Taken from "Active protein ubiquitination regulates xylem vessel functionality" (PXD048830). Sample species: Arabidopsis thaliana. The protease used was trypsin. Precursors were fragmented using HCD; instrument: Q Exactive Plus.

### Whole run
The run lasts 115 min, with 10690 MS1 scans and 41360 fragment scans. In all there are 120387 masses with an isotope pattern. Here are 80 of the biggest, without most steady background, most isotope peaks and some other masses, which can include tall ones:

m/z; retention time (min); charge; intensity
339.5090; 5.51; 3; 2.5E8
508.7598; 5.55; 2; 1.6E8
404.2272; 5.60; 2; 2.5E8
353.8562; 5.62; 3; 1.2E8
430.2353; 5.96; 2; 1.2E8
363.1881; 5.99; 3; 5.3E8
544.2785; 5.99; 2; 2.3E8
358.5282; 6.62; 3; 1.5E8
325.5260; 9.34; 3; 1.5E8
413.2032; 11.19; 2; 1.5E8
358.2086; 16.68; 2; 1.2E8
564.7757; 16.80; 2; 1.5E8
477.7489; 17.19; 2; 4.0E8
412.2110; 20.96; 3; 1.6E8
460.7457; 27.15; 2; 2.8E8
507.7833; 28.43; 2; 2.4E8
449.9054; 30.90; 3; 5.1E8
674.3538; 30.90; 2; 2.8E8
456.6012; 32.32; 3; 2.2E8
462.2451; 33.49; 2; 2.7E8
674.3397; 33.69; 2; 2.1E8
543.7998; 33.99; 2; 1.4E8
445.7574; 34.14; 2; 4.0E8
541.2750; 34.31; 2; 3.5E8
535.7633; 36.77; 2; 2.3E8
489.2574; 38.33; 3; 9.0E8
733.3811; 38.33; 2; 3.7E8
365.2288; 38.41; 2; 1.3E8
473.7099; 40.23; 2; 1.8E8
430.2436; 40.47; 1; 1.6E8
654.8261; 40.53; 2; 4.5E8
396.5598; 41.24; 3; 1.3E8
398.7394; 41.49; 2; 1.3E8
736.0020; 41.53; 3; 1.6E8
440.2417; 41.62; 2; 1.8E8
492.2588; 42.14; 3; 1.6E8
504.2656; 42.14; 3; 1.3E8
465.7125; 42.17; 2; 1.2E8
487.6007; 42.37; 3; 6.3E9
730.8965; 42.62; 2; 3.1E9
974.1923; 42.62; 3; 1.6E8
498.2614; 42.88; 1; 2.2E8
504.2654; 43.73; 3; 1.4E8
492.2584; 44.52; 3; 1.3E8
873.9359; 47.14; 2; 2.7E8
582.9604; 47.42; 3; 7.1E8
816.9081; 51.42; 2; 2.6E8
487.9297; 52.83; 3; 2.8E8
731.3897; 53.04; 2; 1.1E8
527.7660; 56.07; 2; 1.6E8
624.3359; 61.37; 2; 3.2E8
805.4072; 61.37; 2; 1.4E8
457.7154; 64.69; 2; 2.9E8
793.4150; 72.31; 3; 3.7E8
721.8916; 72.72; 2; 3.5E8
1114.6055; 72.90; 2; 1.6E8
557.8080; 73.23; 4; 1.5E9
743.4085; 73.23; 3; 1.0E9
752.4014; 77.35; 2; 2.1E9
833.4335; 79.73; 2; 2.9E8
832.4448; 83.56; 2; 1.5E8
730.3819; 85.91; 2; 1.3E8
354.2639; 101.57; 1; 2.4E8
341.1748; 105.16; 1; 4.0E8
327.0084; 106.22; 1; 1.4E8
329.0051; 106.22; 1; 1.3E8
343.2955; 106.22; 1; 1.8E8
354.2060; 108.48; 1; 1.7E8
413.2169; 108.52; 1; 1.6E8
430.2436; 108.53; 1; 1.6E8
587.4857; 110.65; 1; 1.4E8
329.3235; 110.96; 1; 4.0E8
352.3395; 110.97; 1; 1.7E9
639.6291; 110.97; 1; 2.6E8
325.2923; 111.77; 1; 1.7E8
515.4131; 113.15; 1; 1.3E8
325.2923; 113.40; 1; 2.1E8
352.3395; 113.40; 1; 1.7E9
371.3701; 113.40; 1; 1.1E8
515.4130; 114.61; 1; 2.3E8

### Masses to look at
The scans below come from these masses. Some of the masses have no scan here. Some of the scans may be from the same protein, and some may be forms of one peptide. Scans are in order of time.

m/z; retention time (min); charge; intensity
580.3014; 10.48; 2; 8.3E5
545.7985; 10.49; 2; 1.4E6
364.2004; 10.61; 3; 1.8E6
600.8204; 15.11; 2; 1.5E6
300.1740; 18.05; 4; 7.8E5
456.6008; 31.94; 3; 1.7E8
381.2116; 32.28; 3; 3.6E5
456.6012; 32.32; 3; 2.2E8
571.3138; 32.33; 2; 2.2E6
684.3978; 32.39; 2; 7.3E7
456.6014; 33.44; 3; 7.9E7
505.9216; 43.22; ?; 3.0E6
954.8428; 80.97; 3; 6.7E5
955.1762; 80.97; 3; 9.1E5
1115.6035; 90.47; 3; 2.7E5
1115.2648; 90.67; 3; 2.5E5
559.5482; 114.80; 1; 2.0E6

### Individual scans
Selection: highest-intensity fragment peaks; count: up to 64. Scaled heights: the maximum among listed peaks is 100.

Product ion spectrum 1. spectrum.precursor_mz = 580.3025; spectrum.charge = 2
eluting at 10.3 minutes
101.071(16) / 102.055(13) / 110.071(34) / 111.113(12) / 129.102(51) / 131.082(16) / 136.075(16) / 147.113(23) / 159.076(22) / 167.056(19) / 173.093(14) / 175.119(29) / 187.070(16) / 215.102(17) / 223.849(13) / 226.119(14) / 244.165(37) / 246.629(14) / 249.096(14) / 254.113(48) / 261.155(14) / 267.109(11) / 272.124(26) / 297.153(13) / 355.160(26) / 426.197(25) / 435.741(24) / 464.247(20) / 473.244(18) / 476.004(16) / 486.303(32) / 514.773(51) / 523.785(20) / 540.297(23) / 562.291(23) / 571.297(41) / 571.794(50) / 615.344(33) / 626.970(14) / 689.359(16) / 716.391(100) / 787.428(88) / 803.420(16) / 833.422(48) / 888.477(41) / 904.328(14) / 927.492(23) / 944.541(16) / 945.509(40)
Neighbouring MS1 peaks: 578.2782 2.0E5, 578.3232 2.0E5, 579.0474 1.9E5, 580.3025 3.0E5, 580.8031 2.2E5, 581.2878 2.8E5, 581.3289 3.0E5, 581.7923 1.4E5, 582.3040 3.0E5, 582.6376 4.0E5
Identified fragments: 716.391 y5, 787.428 y6, 129.102 y1-H2O, 514.773 y9-H2O²⁺, 571.794 p-NH3²⁺, 254.113 b3-H2O, 571.297 p-H2O²⁺, 888.477 y7, 945.509 y8, 244.165 y2, 615.344 y4, 486.303 y3, 272.124 b3, 355.160 b4-H2O, 426.197 b5-H2O, 435.741 y7-H2O²⁺, 147.113 y1, 927.492 y8-H2O, 159.076 internal TG, 464.247 y8-H2O²⁺, 215.102 b2, 131.082 internal TG-CO, 173.093 internal TA, 102.055 immonium E
Sequence: (ac)-ATGTATEK(gg)PK [very strong, 99%]
Protein: hypothetical protein (AT9943_LOCUS1897, A0A7G2DV77)

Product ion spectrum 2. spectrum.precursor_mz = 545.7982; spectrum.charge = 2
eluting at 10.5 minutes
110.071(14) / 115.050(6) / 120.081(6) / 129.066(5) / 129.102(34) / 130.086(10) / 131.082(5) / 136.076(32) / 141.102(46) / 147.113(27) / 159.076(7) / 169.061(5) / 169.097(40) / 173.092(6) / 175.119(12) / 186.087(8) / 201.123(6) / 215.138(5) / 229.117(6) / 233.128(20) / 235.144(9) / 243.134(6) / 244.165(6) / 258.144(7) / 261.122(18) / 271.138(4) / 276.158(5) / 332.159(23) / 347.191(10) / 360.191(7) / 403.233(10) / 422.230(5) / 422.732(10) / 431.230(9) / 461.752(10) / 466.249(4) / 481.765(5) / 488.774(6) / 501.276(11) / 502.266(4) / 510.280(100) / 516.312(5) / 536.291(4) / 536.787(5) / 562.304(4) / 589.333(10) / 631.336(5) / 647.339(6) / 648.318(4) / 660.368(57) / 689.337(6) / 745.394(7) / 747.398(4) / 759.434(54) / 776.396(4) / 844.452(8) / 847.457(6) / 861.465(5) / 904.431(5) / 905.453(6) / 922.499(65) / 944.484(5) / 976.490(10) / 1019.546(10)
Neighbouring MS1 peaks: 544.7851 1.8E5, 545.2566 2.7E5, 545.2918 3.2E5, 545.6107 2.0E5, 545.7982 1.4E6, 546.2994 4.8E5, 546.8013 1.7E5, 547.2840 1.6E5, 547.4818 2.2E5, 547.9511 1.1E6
Identified fragments: 510.280 y8²⁺, 922.499 y7, 660.368 y5, 759.434 y6, 141.102 a2, 169.097 b2, 129.102 y1-H2O, 136.076 immonium Y, 147.113 y1, 332.159 b3, 233.128 internal PY-CO, 261.122 internal PY, 501.276 y8-H2O²⁺, 461.752 y7²⁺, 589.333 y4, 130.086 y1-NH3, 1019.546 y8, 347.191 y3, 403.233 a4, 431.230 b4, 360.191 internal PYV, 258.144 y2-H2O, 276.158 y2, 944.484 b8, 536.787 p-H2O²⁺, 502.266 b5
Sequence: APYVAK(gg)AEK [very strong, 99%]
Protein: High mobility group B protein 2 (HMGB2, O49596)

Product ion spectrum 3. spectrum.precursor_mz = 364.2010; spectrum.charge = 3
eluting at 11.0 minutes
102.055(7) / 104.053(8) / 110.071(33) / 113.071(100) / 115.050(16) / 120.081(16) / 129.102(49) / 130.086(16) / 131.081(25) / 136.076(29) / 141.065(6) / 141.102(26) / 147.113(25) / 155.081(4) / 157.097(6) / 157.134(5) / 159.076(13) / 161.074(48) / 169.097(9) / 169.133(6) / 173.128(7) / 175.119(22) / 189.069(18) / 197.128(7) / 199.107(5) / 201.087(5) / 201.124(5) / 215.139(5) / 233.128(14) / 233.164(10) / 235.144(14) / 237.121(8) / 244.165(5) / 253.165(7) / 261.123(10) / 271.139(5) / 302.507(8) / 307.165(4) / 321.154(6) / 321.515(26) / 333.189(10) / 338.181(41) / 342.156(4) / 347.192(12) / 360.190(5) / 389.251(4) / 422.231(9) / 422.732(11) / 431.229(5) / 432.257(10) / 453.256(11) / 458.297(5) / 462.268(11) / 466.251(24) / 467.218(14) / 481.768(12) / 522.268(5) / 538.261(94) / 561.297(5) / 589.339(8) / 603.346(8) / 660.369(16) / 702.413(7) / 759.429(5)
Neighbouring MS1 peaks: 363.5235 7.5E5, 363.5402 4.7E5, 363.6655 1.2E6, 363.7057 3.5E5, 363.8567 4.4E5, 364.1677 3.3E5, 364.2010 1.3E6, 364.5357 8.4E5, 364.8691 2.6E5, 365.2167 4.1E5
Same neutral mass as scan 2, in a different charge state and at about the same time. The peaks in common include scan 2's b2, b4, y1, y3, y5 and y6.
Identified fragments: 129.102 y1-H2O, 136.076 immonium Y, 141.102 a2, 147.113 y1, 130.086 y1-NH3, 660.369 y5, 347.192 y3, 169.097 b2, 102.055 immonium E, 759.429 y6, 431.229 b4
Sequence: APYVAK(gg)AEK [very strong, 99%]
Protein: High mobility group B protein 2 (HMGB2, O49596)

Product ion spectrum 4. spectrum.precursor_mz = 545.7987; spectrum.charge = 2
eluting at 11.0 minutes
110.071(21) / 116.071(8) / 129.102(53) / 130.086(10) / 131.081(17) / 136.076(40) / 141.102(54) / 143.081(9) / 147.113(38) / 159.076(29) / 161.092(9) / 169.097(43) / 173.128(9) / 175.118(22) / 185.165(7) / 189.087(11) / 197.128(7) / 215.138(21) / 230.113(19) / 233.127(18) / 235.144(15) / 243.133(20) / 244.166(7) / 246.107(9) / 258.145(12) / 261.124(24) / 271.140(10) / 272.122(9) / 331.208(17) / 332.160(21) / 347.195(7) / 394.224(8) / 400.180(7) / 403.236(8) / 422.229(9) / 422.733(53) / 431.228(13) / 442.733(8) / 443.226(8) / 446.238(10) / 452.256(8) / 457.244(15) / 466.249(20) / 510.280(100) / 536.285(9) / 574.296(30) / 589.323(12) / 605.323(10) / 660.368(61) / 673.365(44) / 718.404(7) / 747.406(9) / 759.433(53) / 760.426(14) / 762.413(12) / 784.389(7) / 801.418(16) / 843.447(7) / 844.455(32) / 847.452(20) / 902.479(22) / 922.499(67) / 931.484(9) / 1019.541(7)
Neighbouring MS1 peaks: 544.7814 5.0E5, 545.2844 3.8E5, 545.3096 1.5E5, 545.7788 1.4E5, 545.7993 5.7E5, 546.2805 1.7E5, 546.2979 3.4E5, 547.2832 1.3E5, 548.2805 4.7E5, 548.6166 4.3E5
Same precursor as scan 2. Shared peaks include that scan's y1, y3, y4, y5, y6, y7, y8 and y8²⁺.
Identified fragments: 510.280 y8²⁺, 922.499 y7, 660.368 y5, 141.102 a2, 759.433 y6, 129.102 y1-H2O, 673.365 internal PYVAK(gg), 169.097 b2, 136.076 immonium Y, 147.113 y1, 261.124 internal PY, 332.160 b3, 233.127 internal PY-CO, 431.228 b4, 589.323 y4, 258.145 y2-H2O, 130.086 y1-NH3, 443.226 internal K(gg)AE, 403.236 a4, 1019.541 y8, 347.195 y3
Sequence: APYVAK(gg)AEK [very strong, 99%]
Protein: High mobility group B protein 2 (HMGB2, O49596)

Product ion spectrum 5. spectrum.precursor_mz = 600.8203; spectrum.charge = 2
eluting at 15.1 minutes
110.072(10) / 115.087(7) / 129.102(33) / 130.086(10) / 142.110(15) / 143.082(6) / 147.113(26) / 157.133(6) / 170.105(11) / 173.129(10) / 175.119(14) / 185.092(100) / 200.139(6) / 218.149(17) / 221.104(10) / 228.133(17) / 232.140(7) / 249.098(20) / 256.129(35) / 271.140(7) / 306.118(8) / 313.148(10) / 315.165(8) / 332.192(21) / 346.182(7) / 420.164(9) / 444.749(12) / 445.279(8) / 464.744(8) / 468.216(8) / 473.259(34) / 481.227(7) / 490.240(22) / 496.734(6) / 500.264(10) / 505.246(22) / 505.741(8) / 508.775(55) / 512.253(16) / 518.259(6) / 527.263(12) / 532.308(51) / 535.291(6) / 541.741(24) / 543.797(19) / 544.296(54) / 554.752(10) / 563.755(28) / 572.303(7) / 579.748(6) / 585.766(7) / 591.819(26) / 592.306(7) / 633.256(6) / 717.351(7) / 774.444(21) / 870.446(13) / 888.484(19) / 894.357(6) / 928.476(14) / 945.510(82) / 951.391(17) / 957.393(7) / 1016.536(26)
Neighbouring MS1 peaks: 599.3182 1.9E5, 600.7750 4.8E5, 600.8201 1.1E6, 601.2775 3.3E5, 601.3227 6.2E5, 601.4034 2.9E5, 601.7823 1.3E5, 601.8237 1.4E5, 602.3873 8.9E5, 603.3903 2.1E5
Identified fragments: 185.092 b2, 945.510 y8, 508.775 y9²⁺, 544.296 y10²⁺, 532.308 y5, 256.129 b3, 473.259 y8²⁺, 129.102 y1-H2O, 147.113 y1, 591.819 p-H2O²⁺, 332.192 y3, 774.444 y6, 888.484 y7, 218.149 y2, 228.133 a3, 928.476 y8-NH3, 444.749 y7²⁺, 313.148 b4, 130.086 y1-NH3, 500.264 y9-NH3²⁺, 464.744 y8-NH3²⁺, 315.165 y3-NH3, 445.279 y4, 115.087 internal AA-CO, 592.306 p-NH3²⁺, 200.139 y2-H2O, 143.082 internal AA, 535.291 y10-H2O²⁺
Sequence: (ac)-AAAGNK(gg)SINAK [very strong, 99%]
Protein: Ras-related protein RABF2b (RABF2B, Q9SN68)

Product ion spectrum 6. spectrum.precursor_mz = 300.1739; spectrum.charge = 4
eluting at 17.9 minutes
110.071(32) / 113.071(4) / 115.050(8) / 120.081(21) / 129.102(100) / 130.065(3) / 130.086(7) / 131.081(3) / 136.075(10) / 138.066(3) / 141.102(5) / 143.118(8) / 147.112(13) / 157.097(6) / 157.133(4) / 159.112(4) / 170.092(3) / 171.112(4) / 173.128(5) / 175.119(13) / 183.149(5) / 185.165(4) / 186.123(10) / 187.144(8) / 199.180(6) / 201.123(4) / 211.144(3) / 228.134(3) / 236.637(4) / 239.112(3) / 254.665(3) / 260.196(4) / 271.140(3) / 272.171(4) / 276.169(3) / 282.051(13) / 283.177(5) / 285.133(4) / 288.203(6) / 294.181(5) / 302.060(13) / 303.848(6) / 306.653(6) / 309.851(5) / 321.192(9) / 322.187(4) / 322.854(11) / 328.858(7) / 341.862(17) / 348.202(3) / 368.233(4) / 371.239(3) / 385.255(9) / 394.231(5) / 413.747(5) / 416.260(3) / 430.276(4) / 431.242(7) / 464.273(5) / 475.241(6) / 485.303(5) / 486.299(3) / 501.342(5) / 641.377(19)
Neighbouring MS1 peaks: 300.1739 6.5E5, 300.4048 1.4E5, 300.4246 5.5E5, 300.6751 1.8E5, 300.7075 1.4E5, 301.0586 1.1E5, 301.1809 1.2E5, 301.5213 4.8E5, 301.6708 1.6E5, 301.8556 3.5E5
Identified fragments: 129.102 a2, 110.071 immonium H, 120.081 immonium F, 641.377 y5, 147.112 y1, 186.123 a3, 321.192 y5²⁺, 115.050 internal GG, 130.086 y1-NH3, 328.858 y9³⁺, 431.242 y3, 157.097 b2, 294.181 y2, 183.149 internal PL-CO, 309.851 y8³⁺, 464.273 y8²⁺, 413.747 y7²⁺, 283.177 internal GKP, 285.133 internal HF, 348.202 internal PLH, 271.140 b4, 276.169 y7³⁺, 211.144 internal PL
Sequence: GVGGTGKPLHFK [very strong, 99%]
Protein: Peptidyl-prolyl cis-trans isomerase CYP18-3 (CYP18-3, P34790)

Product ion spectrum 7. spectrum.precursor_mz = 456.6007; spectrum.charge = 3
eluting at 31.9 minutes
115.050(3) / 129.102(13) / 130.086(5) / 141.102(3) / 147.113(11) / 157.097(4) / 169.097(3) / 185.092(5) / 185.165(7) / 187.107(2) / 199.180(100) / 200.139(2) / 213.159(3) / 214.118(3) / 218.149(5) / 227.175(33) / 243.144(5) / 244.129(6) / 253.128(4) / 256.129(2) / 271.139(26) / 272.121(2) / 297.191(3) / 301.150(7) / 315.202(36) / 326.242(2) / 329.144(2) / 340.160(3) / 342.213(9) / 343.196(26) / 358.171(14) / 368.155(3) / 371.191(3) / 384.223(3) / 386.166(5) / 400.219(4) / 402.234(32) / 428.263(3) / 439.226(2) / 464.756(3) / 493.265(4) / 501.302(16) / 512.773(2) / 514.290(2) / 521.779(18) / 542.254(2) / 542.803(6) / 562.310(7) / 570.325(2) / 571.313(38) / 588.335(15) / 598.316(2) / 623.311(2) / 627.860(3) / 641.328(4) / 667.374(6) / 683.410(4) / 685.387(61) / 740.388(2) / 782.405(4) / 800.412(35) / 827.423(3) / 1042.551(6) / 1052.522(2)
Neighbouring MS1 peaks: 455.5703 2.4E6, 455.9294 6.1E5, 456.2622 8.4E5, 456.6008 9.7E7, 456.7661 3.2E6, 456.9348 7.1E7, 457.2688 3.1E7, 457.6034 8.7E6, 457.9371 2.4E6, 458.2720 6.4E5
Identified fragments: 199.180 a2, 685.387 y7, 571.313 y10²⁺, 315.202 y3, 800.412 y8, 227.175 b2, 402.234 y4, 343.196 y7²⁺, 521.779 y9²⁺, 501.302 y5, 588.335 y6, 358.171 internal K(gg)D, 129.102 y1-H2O, 147.113 y1, 342.213 internal VK(gg), 562.310 y10-H2O²⁺, 185.165 internal IV-CO, 1042.551 y9, 667.374 y7-H2O, 130.086 y1-NH3, 185.092 internal PS, 218.149 y2, 782.405 y8-H2O, 157.097 internal PS-CO, 683.410 b5, 371.191 internal PSVS, 213.159 internal IV, 627.860 y11²⁺, 169.097 internal PA, 384.223 y4-H2O, 297.191 y3-H2O, 141.102 internal PA-CO, 570.325 y6-H2O, 512.773 y9-H2O²⁺, 326.242 b3, 200.139 y2-H2O, 256.129 internal SPA, 542.254 internal K(gg)DPS, 187.107 internal SV
Sequence: LIVK(gg)DPSVSPAK [very strong, 99%]
Protein: Chlorophyllase-1 (CLH1, O22527)

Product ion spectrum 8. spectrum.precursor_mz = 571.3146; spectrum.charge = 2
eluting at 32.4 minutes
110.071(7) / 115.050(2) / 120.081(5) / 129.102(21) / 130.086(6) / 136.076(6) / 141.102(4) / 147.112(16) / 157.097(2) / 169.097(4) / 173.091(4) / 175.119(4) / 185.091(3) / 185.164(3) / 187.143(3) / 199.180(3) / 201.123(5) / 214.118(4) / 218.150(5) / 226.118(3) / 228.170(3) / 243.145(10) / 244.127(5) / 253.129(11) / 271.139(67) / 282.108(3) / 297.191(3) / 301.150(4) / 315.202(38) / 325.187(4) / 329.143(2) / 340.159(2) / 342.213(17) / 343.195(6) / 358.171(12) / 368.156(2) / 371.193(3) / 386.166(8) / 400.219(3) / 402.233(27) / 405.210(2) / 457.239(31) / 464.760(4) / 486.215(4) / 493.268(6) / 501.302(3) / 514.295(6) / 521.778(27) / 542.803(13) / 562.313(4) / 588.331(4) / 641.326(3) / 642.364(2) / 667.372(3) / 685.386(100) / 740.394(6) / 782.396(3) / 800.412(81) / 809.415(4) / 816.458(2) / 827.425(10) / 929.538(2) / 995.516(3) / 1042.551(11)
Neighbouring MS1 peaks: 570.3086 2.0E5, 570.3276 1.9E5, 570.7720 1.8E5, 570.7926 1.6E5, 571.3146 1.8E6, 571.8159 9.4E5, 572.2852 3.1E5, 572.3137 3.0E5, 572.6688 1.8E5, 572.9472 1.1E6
Compared with scan 7, this peptide measures about 226.17 Da lighter. The peaks in common include scan 7's y4, y5, y6, y7, y7²⁺, y8, y9 and y9²⁺. Moved by the same mass: scan 7's b5 to 457.239 (b3 here).
Identified fragments: 685.386 y7, 800.412 y8, 315.202 y3, 457.239 b3, 521.778 y9²⁺, 402.233 y4, 129.102 y1-H2O, 342.213 b2, 147.112 y1, 358.171 internal K(gg)D, 1042.551 y9, 827.425 b7, 740.394 b6, 130.086 y1-NH3, 343.195 y7²⁺, 201.123 y2-NH3, 218.150 y2, 562.313 p-H2O²⁺, 809.415 b7-H2O, 588.331 y6, 141.102 internal PA-CO, 169.097 internal PA, 325.187 b2-NH3, 667.372 y7-H2O, 501.302 y5, 641.326 b5, 297.191 y3-H2O, 782.396 y8-H2O, 371.193 internal PSVS, 995.516 b9, 185.091 internal PS, 157.097 internal PS-CO, 405.210 b7-H2O²⁺
Sequence: VK(gg)DPSVSPAK [very strong, 99%]
Protein: Chlorophyllase-1 (CLH1, O22527)

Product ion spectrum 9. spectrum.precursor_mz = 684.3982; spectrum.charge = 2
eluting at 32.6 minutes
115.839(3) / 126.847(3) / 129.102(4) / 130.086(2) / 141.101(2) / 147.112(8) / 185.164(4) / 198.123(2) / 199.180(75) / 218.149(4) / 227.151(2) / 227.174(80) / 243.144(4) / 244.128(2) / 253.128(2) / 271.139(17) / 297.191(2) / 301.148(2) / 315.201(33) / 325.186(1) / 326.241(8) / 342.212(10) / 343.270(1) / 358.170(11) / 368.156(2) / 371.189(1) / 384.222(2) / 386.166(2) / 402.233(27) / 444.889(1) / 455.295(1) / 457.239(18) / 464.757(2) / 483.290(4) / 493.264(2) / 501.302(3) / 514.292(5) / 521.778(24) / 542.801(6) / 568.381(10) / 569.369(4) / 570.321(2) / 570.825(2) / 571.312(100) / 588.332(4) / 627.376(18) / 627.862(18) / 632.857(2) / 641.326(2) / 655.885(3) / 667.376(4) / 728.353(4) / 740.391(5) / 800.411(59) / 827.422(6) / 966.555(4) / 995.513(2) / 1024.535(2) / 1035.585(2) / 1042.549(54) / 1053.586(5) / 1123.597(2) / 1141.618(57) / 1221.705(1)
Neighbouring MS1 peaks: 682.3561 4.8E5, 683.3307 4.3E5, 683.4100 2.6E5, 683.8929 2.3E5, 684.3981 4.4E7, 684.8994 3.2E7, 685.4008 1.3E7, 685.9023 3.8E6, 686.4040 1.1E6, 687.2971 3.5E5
The same neutral mass as scan 7, at another charge. Recurring here: that scan's y3, y4, y5, y6, y8, y9, y9²⁺ and y10²⁺.
Identified fragments: 571.312 y10²⁺, 227.174 b2, 199.180 a2, 800.411 y8, 1141.618 y10, 1042.549 y9, 315.201 y3, 402.233 y4, 521.778 y9²⁺, 457.239 internal VK(gg)D, 358.170 internal K(gg)D, 342.212 internal VK(gg), 568.381 b4, 147.112 y1, 326.241 b3, 1053.586 b9, 129.102 y1-H2O, 966.555 b8, 218.149 y2, 483.290 y5-H2O, 667.376 y7-H2O, 588.332 y6, 501.302 y5, 384.222 y4-H2O, 297.191 y3-H2O, 130.086 y1-NH3, 1035.585 b9-H2O, 1123.597 y10-H2O, 1024.535 y9-H2O, 570.321 y6-H2O, 371.189 internal PSVS, 455.295 internal IVK(gg)
Sequence: LIVK(gg)DPSVSPAK [very strong, 99%]
Protein: Chlorophyllase-1 (CLH1, O22527)

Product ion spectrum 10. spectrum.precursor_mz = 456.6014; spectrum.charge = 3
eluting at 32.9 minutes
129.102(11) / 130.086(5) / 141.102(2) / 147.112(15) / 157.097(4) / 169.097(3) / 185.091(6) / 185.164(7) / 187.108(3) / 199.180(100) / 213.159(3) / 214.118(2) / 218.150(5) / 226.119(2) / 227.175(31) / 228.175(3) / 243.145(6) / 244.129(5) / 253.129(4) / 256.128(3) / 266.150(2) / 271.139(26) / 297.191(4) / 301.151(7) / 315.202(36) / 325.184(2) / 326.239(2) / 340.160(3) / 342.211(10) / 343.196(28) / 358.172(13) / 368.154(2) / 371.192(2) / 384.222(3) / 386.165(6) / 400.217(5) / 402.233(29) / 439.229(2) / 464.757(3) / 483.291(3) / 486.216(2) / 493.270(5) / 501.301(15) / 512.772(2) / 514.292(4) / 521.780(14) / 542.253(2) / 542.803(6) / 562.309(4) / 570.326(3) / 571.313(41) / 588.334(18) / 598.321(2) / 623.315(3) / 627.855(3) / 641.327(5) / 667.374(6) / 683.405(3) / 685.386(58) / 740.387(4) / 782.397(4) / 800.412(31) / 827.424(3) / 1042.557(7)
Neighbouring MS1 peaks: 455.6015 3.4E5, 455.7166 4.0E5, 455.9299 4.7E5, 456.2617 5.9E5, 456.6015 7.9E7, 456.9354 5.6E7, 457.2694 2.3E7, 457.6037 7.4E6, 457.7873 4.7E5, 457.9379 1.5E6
Same neutral mass as scan 9, in a different charge state and at about the same time. Recurring here: that scan's y3, y4, y5, y6, y8, y9, y9²⁺ and y10²⁺.
Identified fragments: 199.180 a2, 685.386 y7, 571.313 y10²⁺, 315.202 y3, 800.412 y8, 227.175 b2, 402.233 y4, 343.196 y7²⁺, 588.334 y6, 501.301 y5, 147.112 y1, 521.780 y9²⁺, 358.172 internal K(gg)D, 129.102 y1-H2O, 342.211 internal VK(gg), 1042.557 y9, 185.164 internal IV-CO, 667.374 y7-H2O, 185.091 internal PS, 130.086 y1-NH3, 218.150 y2, 782.397 y8-H2O, 562.309 y10-H2O²⁺, 157.097 internal PS-CO, 297.191 y3-H2O, 683.405 b5, 570.326 y6-H2O, 384.222 y4-H2O, 627.855 y11²⁺, 256.128 internal SPA, 213.159 internal IV, 483.291 y5-H2O, 187.108 internal SV, 169.097 internal PA, 141.102 internal PA-CO, 512.772 y9-H2O²⁺, 371.192 internal PSVS, 542.253 internal K(gg)DPS, 326.239 b3
Sequence: LIVK(gg)DPSVSPAK [very strong, 99%]
Protein: Chlorophyllase-1 (CLH1, O22527)

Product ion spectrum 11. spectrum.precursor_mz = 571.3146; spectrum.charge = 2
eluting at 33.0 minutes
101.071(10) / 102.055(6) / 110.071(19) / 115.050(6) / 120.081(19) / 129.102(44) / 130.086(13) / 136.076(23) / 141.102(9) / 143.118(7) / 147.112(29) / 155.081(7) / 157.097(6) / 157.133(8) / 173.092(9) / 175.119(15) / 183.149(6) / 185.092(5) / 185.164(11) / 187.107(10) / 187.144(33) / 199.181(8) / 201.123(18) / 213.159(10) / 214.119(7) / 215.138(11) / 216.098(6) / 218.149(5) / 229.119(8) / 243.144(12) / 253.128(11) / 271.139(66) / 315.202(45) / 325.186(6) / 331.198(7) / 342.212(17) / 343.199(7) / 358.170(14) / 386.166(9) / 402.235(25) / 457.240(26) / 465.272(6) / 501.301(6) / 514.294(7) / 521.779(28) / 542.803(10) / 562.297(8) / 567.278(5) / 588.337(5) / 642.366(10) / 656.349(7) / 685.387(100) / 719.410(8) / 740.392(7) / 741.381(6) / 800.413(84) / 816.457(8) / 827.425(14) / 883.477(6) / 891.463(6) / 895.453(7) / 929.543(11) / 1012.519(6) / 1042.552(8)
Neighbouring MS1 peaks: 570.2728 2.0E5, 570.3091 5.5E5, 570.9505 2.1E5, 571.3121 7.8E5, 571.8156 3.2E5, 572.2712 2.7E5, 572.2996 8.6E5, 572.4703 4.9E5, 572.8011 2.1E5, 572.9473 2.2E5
The same precursor as scan 8. Recurring here: that scan's y4, y5, y6, y7, y7²⁺, y8, y9 and y9²⁺.
Identified fragments: 685.387 y7, 800.413 y8, 315.202 y3, 129.102 y1-H2O, 147.112 y1, 521.779 y9²⁺, 457.240 b3, 402.235 y4, 201.123 y2-NH3, 342.212 b2, 358.170 internal K(gg)D, 827.425 b7, 130.086 y1-NH3, 187.107 internal SV, 1042.552 y9, 740.392 b6, 343.199 y7²⁺, 325.186 b2-NH3, 501.301 y5, 157.097 internal PS-CO, 185.092 internal PS, 588.337 y6, 218.149 y2
Sequence: VK(gg)DPSVSPAK [very strong, 99%]
Protein: Chlorophyllase-1 (CLH1, O22527)

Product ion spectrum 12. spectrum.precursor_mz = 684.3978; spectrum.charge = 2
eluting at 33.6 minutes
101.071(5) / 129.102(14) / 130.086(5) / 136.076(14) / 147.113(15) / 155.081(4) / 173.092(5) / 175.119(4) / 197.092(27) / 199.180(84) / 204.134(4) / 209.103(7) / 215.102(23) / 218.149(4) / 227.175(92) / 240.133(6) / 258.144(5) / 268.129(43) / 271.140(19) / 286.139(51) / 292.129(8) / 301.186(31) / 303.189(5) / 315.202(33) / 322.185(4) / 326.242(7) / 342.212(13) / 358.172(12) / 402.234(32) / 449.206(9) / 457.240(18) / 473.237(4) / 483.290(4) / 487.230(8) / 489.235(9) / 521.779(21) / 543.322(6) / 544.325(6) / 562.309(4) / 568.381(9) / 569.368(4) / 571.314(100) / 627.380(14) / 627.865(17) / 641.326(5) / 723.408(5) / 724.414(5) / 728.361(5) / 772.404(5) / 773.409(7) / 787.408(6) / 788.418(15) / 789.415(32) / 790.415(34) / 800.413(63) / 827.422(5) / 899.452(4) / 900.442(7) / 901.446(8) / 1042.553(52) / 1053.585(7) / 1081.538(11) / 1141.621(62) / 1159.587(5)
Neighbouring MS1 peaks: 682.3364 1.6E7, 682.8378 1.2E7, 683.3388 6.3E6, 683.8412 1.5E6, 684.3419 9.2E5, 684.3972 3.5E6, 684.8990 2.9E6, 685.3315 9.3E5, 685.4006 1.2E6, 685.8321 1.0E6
Same neutral mass as scan 7, in a different charge state, but 2 min later. The peaks in common include scan 7's y1, y2, y3, y4, y8, y9, y9²⁺ and y10²⁺.
Identified fragments: 571.314 y10²⁺, 227.175 b2, 199.180 a2, 800.413 y8, 1141.621 y10, 1042.553 y9, 315.202 y3, 402.234 y4, 521.779 y9²⁺, 457.240 internal VK(gg)D, 147.113 y1, 129.102 y1-H2O, 342.212 internal VK(gg), 358.172 internal K(gg)D, 568.381 b4, 1053.585 b9, 326.242 b3, 130.086 y1-NH3, 218.149 y2, 562.309 y10-H2O²⁺, 483.290 y5-H2O
Sequence: LIVK(gg)DPSVSPAK [very strong, 99%]
Protein: Chlorophyllase-1 (CLH1, O22527)

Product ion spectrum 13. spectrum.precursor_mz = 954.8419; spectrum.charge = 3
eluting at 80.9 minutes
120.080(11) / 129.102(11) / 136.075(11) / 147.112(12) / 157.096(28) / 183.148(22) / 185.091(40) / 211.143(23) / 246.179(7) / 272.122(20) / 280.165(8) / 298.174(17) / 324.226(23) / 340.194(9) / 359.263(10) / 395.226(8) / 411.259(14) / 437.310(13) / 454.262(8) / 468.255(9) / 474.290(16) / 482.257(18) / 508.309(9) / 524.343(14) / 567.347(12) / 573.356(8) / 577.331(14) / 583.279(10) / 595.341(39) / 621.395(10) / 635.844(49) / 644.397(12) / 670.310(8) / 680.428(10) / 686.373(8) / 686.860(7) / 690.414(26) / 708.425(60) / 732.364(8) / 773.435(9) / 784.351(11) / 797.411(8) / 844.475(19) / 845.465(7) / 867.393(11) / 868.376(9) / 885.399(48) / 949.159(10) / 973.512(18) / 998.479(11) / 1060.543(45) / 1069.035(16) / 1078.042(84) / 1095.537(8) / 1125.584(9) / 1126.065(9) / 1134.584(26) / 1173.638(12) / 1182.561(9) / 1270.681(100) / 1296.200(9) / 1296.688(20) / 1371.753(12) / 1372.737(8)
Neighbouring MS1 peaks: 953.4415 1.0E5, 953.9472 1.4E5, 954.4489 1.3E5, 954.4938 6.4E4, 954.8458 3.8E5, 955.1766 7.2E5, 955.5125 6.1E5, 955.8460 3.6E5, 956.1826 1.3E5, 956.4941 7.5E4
Identified fragments: 1270.681 y12, 1078.042 y19²⁺, 708.425 b7, 635.844 y12²⁺, 1060.543 y10, 185.091 b2, 595.341 b6, 157.096 a2, 690.414 b7-H2O, 1134.584 y20²⁺, 324.226 internal PLL, 211.143 internal PL, 183.148 internal PL-CO, 272.122 b3, 844.475 y8, 482.257 b5, 973.512 y9, 298.174 internal SPL, 474.290 y4, 1069.035 y19-H2O²⁺, 411.259 internal SPLL, 577.331 b6-H2O, 437.310 internal PLLL, 644.397 y6, 567.347 a6, 147.112 y1, 1173.638 y11, 129.102 y1-H2O, 784.351 internal PK(gg)QDSN, 583.279 internal PK(gg)QD, 359.263 y3, 949.159 p-NH3³⁺, 621.395 internal PSPLLL, 680.428 a7, 1125.584 y20-H2O²⁺, 1296.200 y23²⁺, 773.435 y7, 1126.065 y20-NH3²⁺, 508.309 internal PSPLL, 340.194 internal PK(gg), 468.255 internal PK(gg)Q, 280.165 internal SPL-H2O, 454.262 a5, 686.373 y13²⁺, 670.310 internal PK(gg)QDS, 573.356 y5, 395.226 internal PSPL, 246.179 y2
Sequence: SPSPLLLPK(gg)QDSNTPLSEAEAVDLVK [very strong, 99%]
Protein: Proteasome subunit beta type-1 (PBF1, P42742)

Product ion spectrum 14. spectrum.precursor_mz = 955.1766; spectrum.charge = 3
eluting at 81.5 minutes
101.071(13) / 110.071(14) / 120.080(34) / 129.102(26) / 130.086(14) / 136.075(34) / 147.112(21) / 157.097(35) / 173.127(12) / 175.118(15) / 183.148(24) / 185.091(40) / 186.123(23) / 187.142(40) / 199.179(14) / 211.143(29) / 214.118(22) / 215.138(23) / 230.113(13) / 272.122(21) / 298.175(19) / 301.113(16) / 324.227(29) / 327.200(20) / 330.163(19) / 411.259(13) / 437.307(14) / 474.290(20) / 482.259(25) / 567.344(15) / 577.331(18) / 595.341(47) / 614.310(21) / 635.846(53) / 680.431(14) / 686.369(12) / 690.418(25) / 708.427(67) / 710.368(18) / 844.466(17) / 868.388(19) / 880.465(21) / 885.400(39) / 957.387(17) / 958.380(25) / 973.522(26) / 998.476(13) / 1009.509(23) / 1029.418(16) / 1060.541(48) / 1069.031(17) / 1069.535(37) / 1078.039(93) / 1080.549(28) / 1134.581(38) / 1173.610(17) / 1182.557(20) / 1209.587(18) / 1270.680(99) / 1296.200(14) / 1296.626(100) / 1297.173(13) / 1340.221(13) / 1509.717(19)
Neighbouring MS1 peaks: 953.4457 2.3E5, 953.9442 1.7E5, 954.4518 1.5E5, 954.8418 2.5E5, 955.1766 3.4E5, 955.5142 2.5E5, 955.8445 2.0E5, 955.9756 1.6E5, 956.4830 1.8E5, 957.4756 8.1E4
Identified fragments: 1270.680 y12, 1078.039 y19²⁺, 708.427 b7, 635.846 y12²⁺, 1060.541 y10, 595.341 b6, 185.091 b2, 1134.581 y20²⁺, 1069.535 y19-NH3²⁺, 157.097 a2, 211.143 internal PL, 324.227 internal PLL, 129.102 y1-H2O, 973.522 y9, 482.259 b5, 690.418 b7-H2O, 183.148 internal PL-CO, 147.112 y1, 272.122 b3, 474.290 y4, 330.163 internal LSE, 298.175 internal SPL, 577.331 b6-H2O, 1069.031 y19-H2O²⁺, 844.466 y8, 567.344 a6, 130.086 y1-NH3, 437.307 internal PLLL, 1296.200 y23²⁺, 680.431 a7, 101.071 immonium Q, 411.259 internal SPLL, 686.369 y13²⁺
Sequence: SPSPLLLPK(gg)QDSNTPLSEAEAVDLVK isolated at M+1 [strong, 90%]
Protein: Proteasome subunit beta type-1 (PBF1, P42742)

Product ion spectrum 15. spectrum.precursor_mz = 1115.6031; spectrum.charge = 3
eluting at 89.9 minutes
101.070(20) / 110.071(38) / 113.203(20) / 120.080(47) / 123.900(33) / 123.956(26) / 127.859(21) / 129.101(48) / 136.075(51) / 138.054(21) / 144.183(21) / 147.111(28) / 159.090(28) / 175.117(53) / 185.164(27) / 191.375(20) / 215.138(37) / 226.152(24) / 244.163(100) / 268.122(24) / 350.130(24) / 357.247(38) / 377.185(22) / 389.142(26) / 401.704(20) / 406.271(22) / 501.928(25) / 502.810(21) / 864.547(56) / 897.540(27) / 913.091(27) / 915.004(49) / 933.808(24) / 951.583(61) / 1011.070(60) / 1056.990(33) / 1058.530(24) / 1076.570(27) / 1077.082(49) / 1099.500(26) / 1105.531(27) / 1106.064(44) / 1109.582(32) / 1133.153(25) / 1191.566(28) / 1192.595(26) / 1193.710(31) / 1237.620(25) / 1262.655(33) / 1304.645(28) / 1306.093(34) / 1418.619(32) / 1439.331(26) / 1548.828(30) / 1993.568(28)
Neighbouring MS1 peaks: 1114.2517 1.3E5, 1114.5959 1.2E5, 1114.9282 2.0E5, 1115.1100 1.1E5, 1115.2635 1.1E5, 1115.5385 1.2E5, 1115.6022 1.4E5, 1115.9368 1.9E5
Identified fragments: 244.163 y2, 951.583 y9, 1011.070 y17²⁺, 864.547 y8, 136.075 immonium Y, 129.101 a2, 120.080 immonium F, 357.247 y3, 1193.710 y10, 1304.645 b14-H2O, 147.111 y1, 1076.570 y18²⁺, 226.152 y2-H2O, 377.185 b4, 101.070 immonium Q
Sequence: VGYGAQGSGSTLIMPFLDNQLK(gg)SPSPLLLPK isolated at M+2 [strong, 90%]
Protein: Proteasome subunit beta type-1 (PBF1, P42742)

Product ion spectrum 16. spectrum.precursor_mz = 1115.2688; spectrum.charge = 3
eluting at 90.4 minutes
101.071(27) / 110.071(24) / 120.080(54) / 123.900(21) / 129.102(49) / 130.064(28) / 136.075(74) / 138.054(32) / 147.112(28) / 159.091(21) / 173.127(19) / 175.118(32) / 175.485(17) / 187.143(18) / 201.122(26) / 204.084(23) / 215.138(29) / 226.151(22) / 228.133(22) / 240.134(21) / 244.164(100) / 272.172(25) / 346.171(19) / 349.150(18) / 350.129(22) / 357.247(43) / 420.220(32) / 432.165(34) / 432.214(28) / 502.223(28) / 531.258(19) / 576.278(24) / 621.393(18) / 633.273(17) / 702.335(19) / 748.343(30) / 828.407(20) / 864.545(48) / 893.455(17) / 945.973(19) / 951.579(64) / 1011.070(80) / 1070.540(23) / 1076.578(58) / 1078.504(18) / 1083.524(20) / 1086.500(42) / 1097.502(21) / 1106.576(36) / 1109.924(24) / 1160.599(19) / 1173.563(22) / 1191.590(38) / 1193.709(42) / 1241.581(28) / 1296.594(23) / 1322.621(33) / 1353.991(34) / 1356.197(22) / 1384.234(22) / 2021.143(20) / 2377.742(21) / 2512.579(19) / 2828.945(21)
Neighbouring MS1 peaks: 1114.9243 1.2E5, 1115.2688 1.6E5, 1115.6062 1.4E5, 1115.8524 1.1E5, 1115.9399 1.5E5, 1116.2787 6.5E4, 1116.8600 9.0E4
Identified fragments: 244.164 y2, 1011.070 y17²⁺, 136.075 immonium Y, 951.579 y9, 1076.578 y18²⁺, 120.080 immonium F, 129.102 a2, 864.545 y8, 357.247 y3, 1193.709 y10, 1191.590 b13, 1322.621 b14, 215.138 internal TL, 147.112 y1, 101.071 immonium Q, 576.278 b6, 1384.234 y25²⁺, 1173.563 b13-H2O, 226.151 y2-H2O, 2021.143 y17, 1078.504 b12, 187.143 internal TL-CO, 621.393 internal PSPLLL, 349.150 internal GYGA
Sequence: VGYGAQGSGSTLIMPFLDNQLK(gg)SPSPLLLPK isolated at M+1 [strong, 90%]
Protein: Proteasome subunit beta type-1 (PBF1, P42742)

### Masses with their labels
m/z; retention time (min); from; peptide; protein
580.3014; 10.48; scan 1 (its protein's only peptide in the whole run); (ac)-ATGTATEK(gg)PK; hypothetical protein (A0A7G2DV77) (rests on one peptide)
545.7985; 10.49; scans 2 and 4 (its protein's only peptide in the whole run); APYVAK(gg)AEK; HMGB2 (rests on one peptide)
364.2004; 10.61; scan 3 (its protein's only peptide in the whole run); APYVAK(gg)AEK; HMGB2 (rests on one peptide)
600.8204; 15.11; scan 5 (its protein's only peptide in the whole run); (ac)-AAAGNK(gg)SINAK; RABF2B (rests on one peptide)
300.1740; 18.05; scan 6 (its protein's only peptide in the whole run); GVGGTGKPLHFK; CYP18-3 (rests on one peptide)
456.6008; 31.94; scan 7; LIVK(gg)DPSVSPAK; CLH1
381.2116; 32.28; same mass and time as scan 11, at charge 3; VK(gg)DPSVSPAK; CLH1
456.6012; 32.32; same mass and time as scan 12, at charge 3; LIVK(gg)DPSVSPAK; CLH1
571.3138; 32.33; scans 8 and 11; VK(gg)DPSVSPAK; CLH1
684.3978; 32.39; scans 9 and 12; LIVK(gg)DPSVSPAK; CLH1
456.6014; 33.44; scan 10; LIVK(gg)DPSVSPAK; CLH1
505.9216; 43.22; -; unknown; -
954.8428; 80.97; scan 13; SPSPLLLPK(gg)QDSNTPLSEAEAVDLVK; PBF1
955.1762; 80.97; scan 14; SPSPLLLPK(gg)QDSNTPLSEAEAVDLVK isolated at M+1; PBF1
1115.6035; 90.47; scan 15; VGYGAQGSGSTLIMPFLDNQLK(gg)SPSPLLLPK isolated at M+2; PBF1
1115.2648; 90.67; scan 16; VGYGAQGSGSTLIMPFLDNQLK(gg)SPSPLLLPK isolated at M+1; PBF1
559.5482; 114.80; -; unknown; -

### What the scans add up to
- Scans 7, 8, 9, 10, 11 and 12: 2 peptides of Chlorophyllase-1 (CLH1, O22527). These scans cover residues 298-309 of its 324 residues.
- Scans 13, 14, 15 and 16: 2 peptides of Proteasome subunit beta type-1 (PBF1, P42742). These scans cover residues 139-186 of its 223 residues.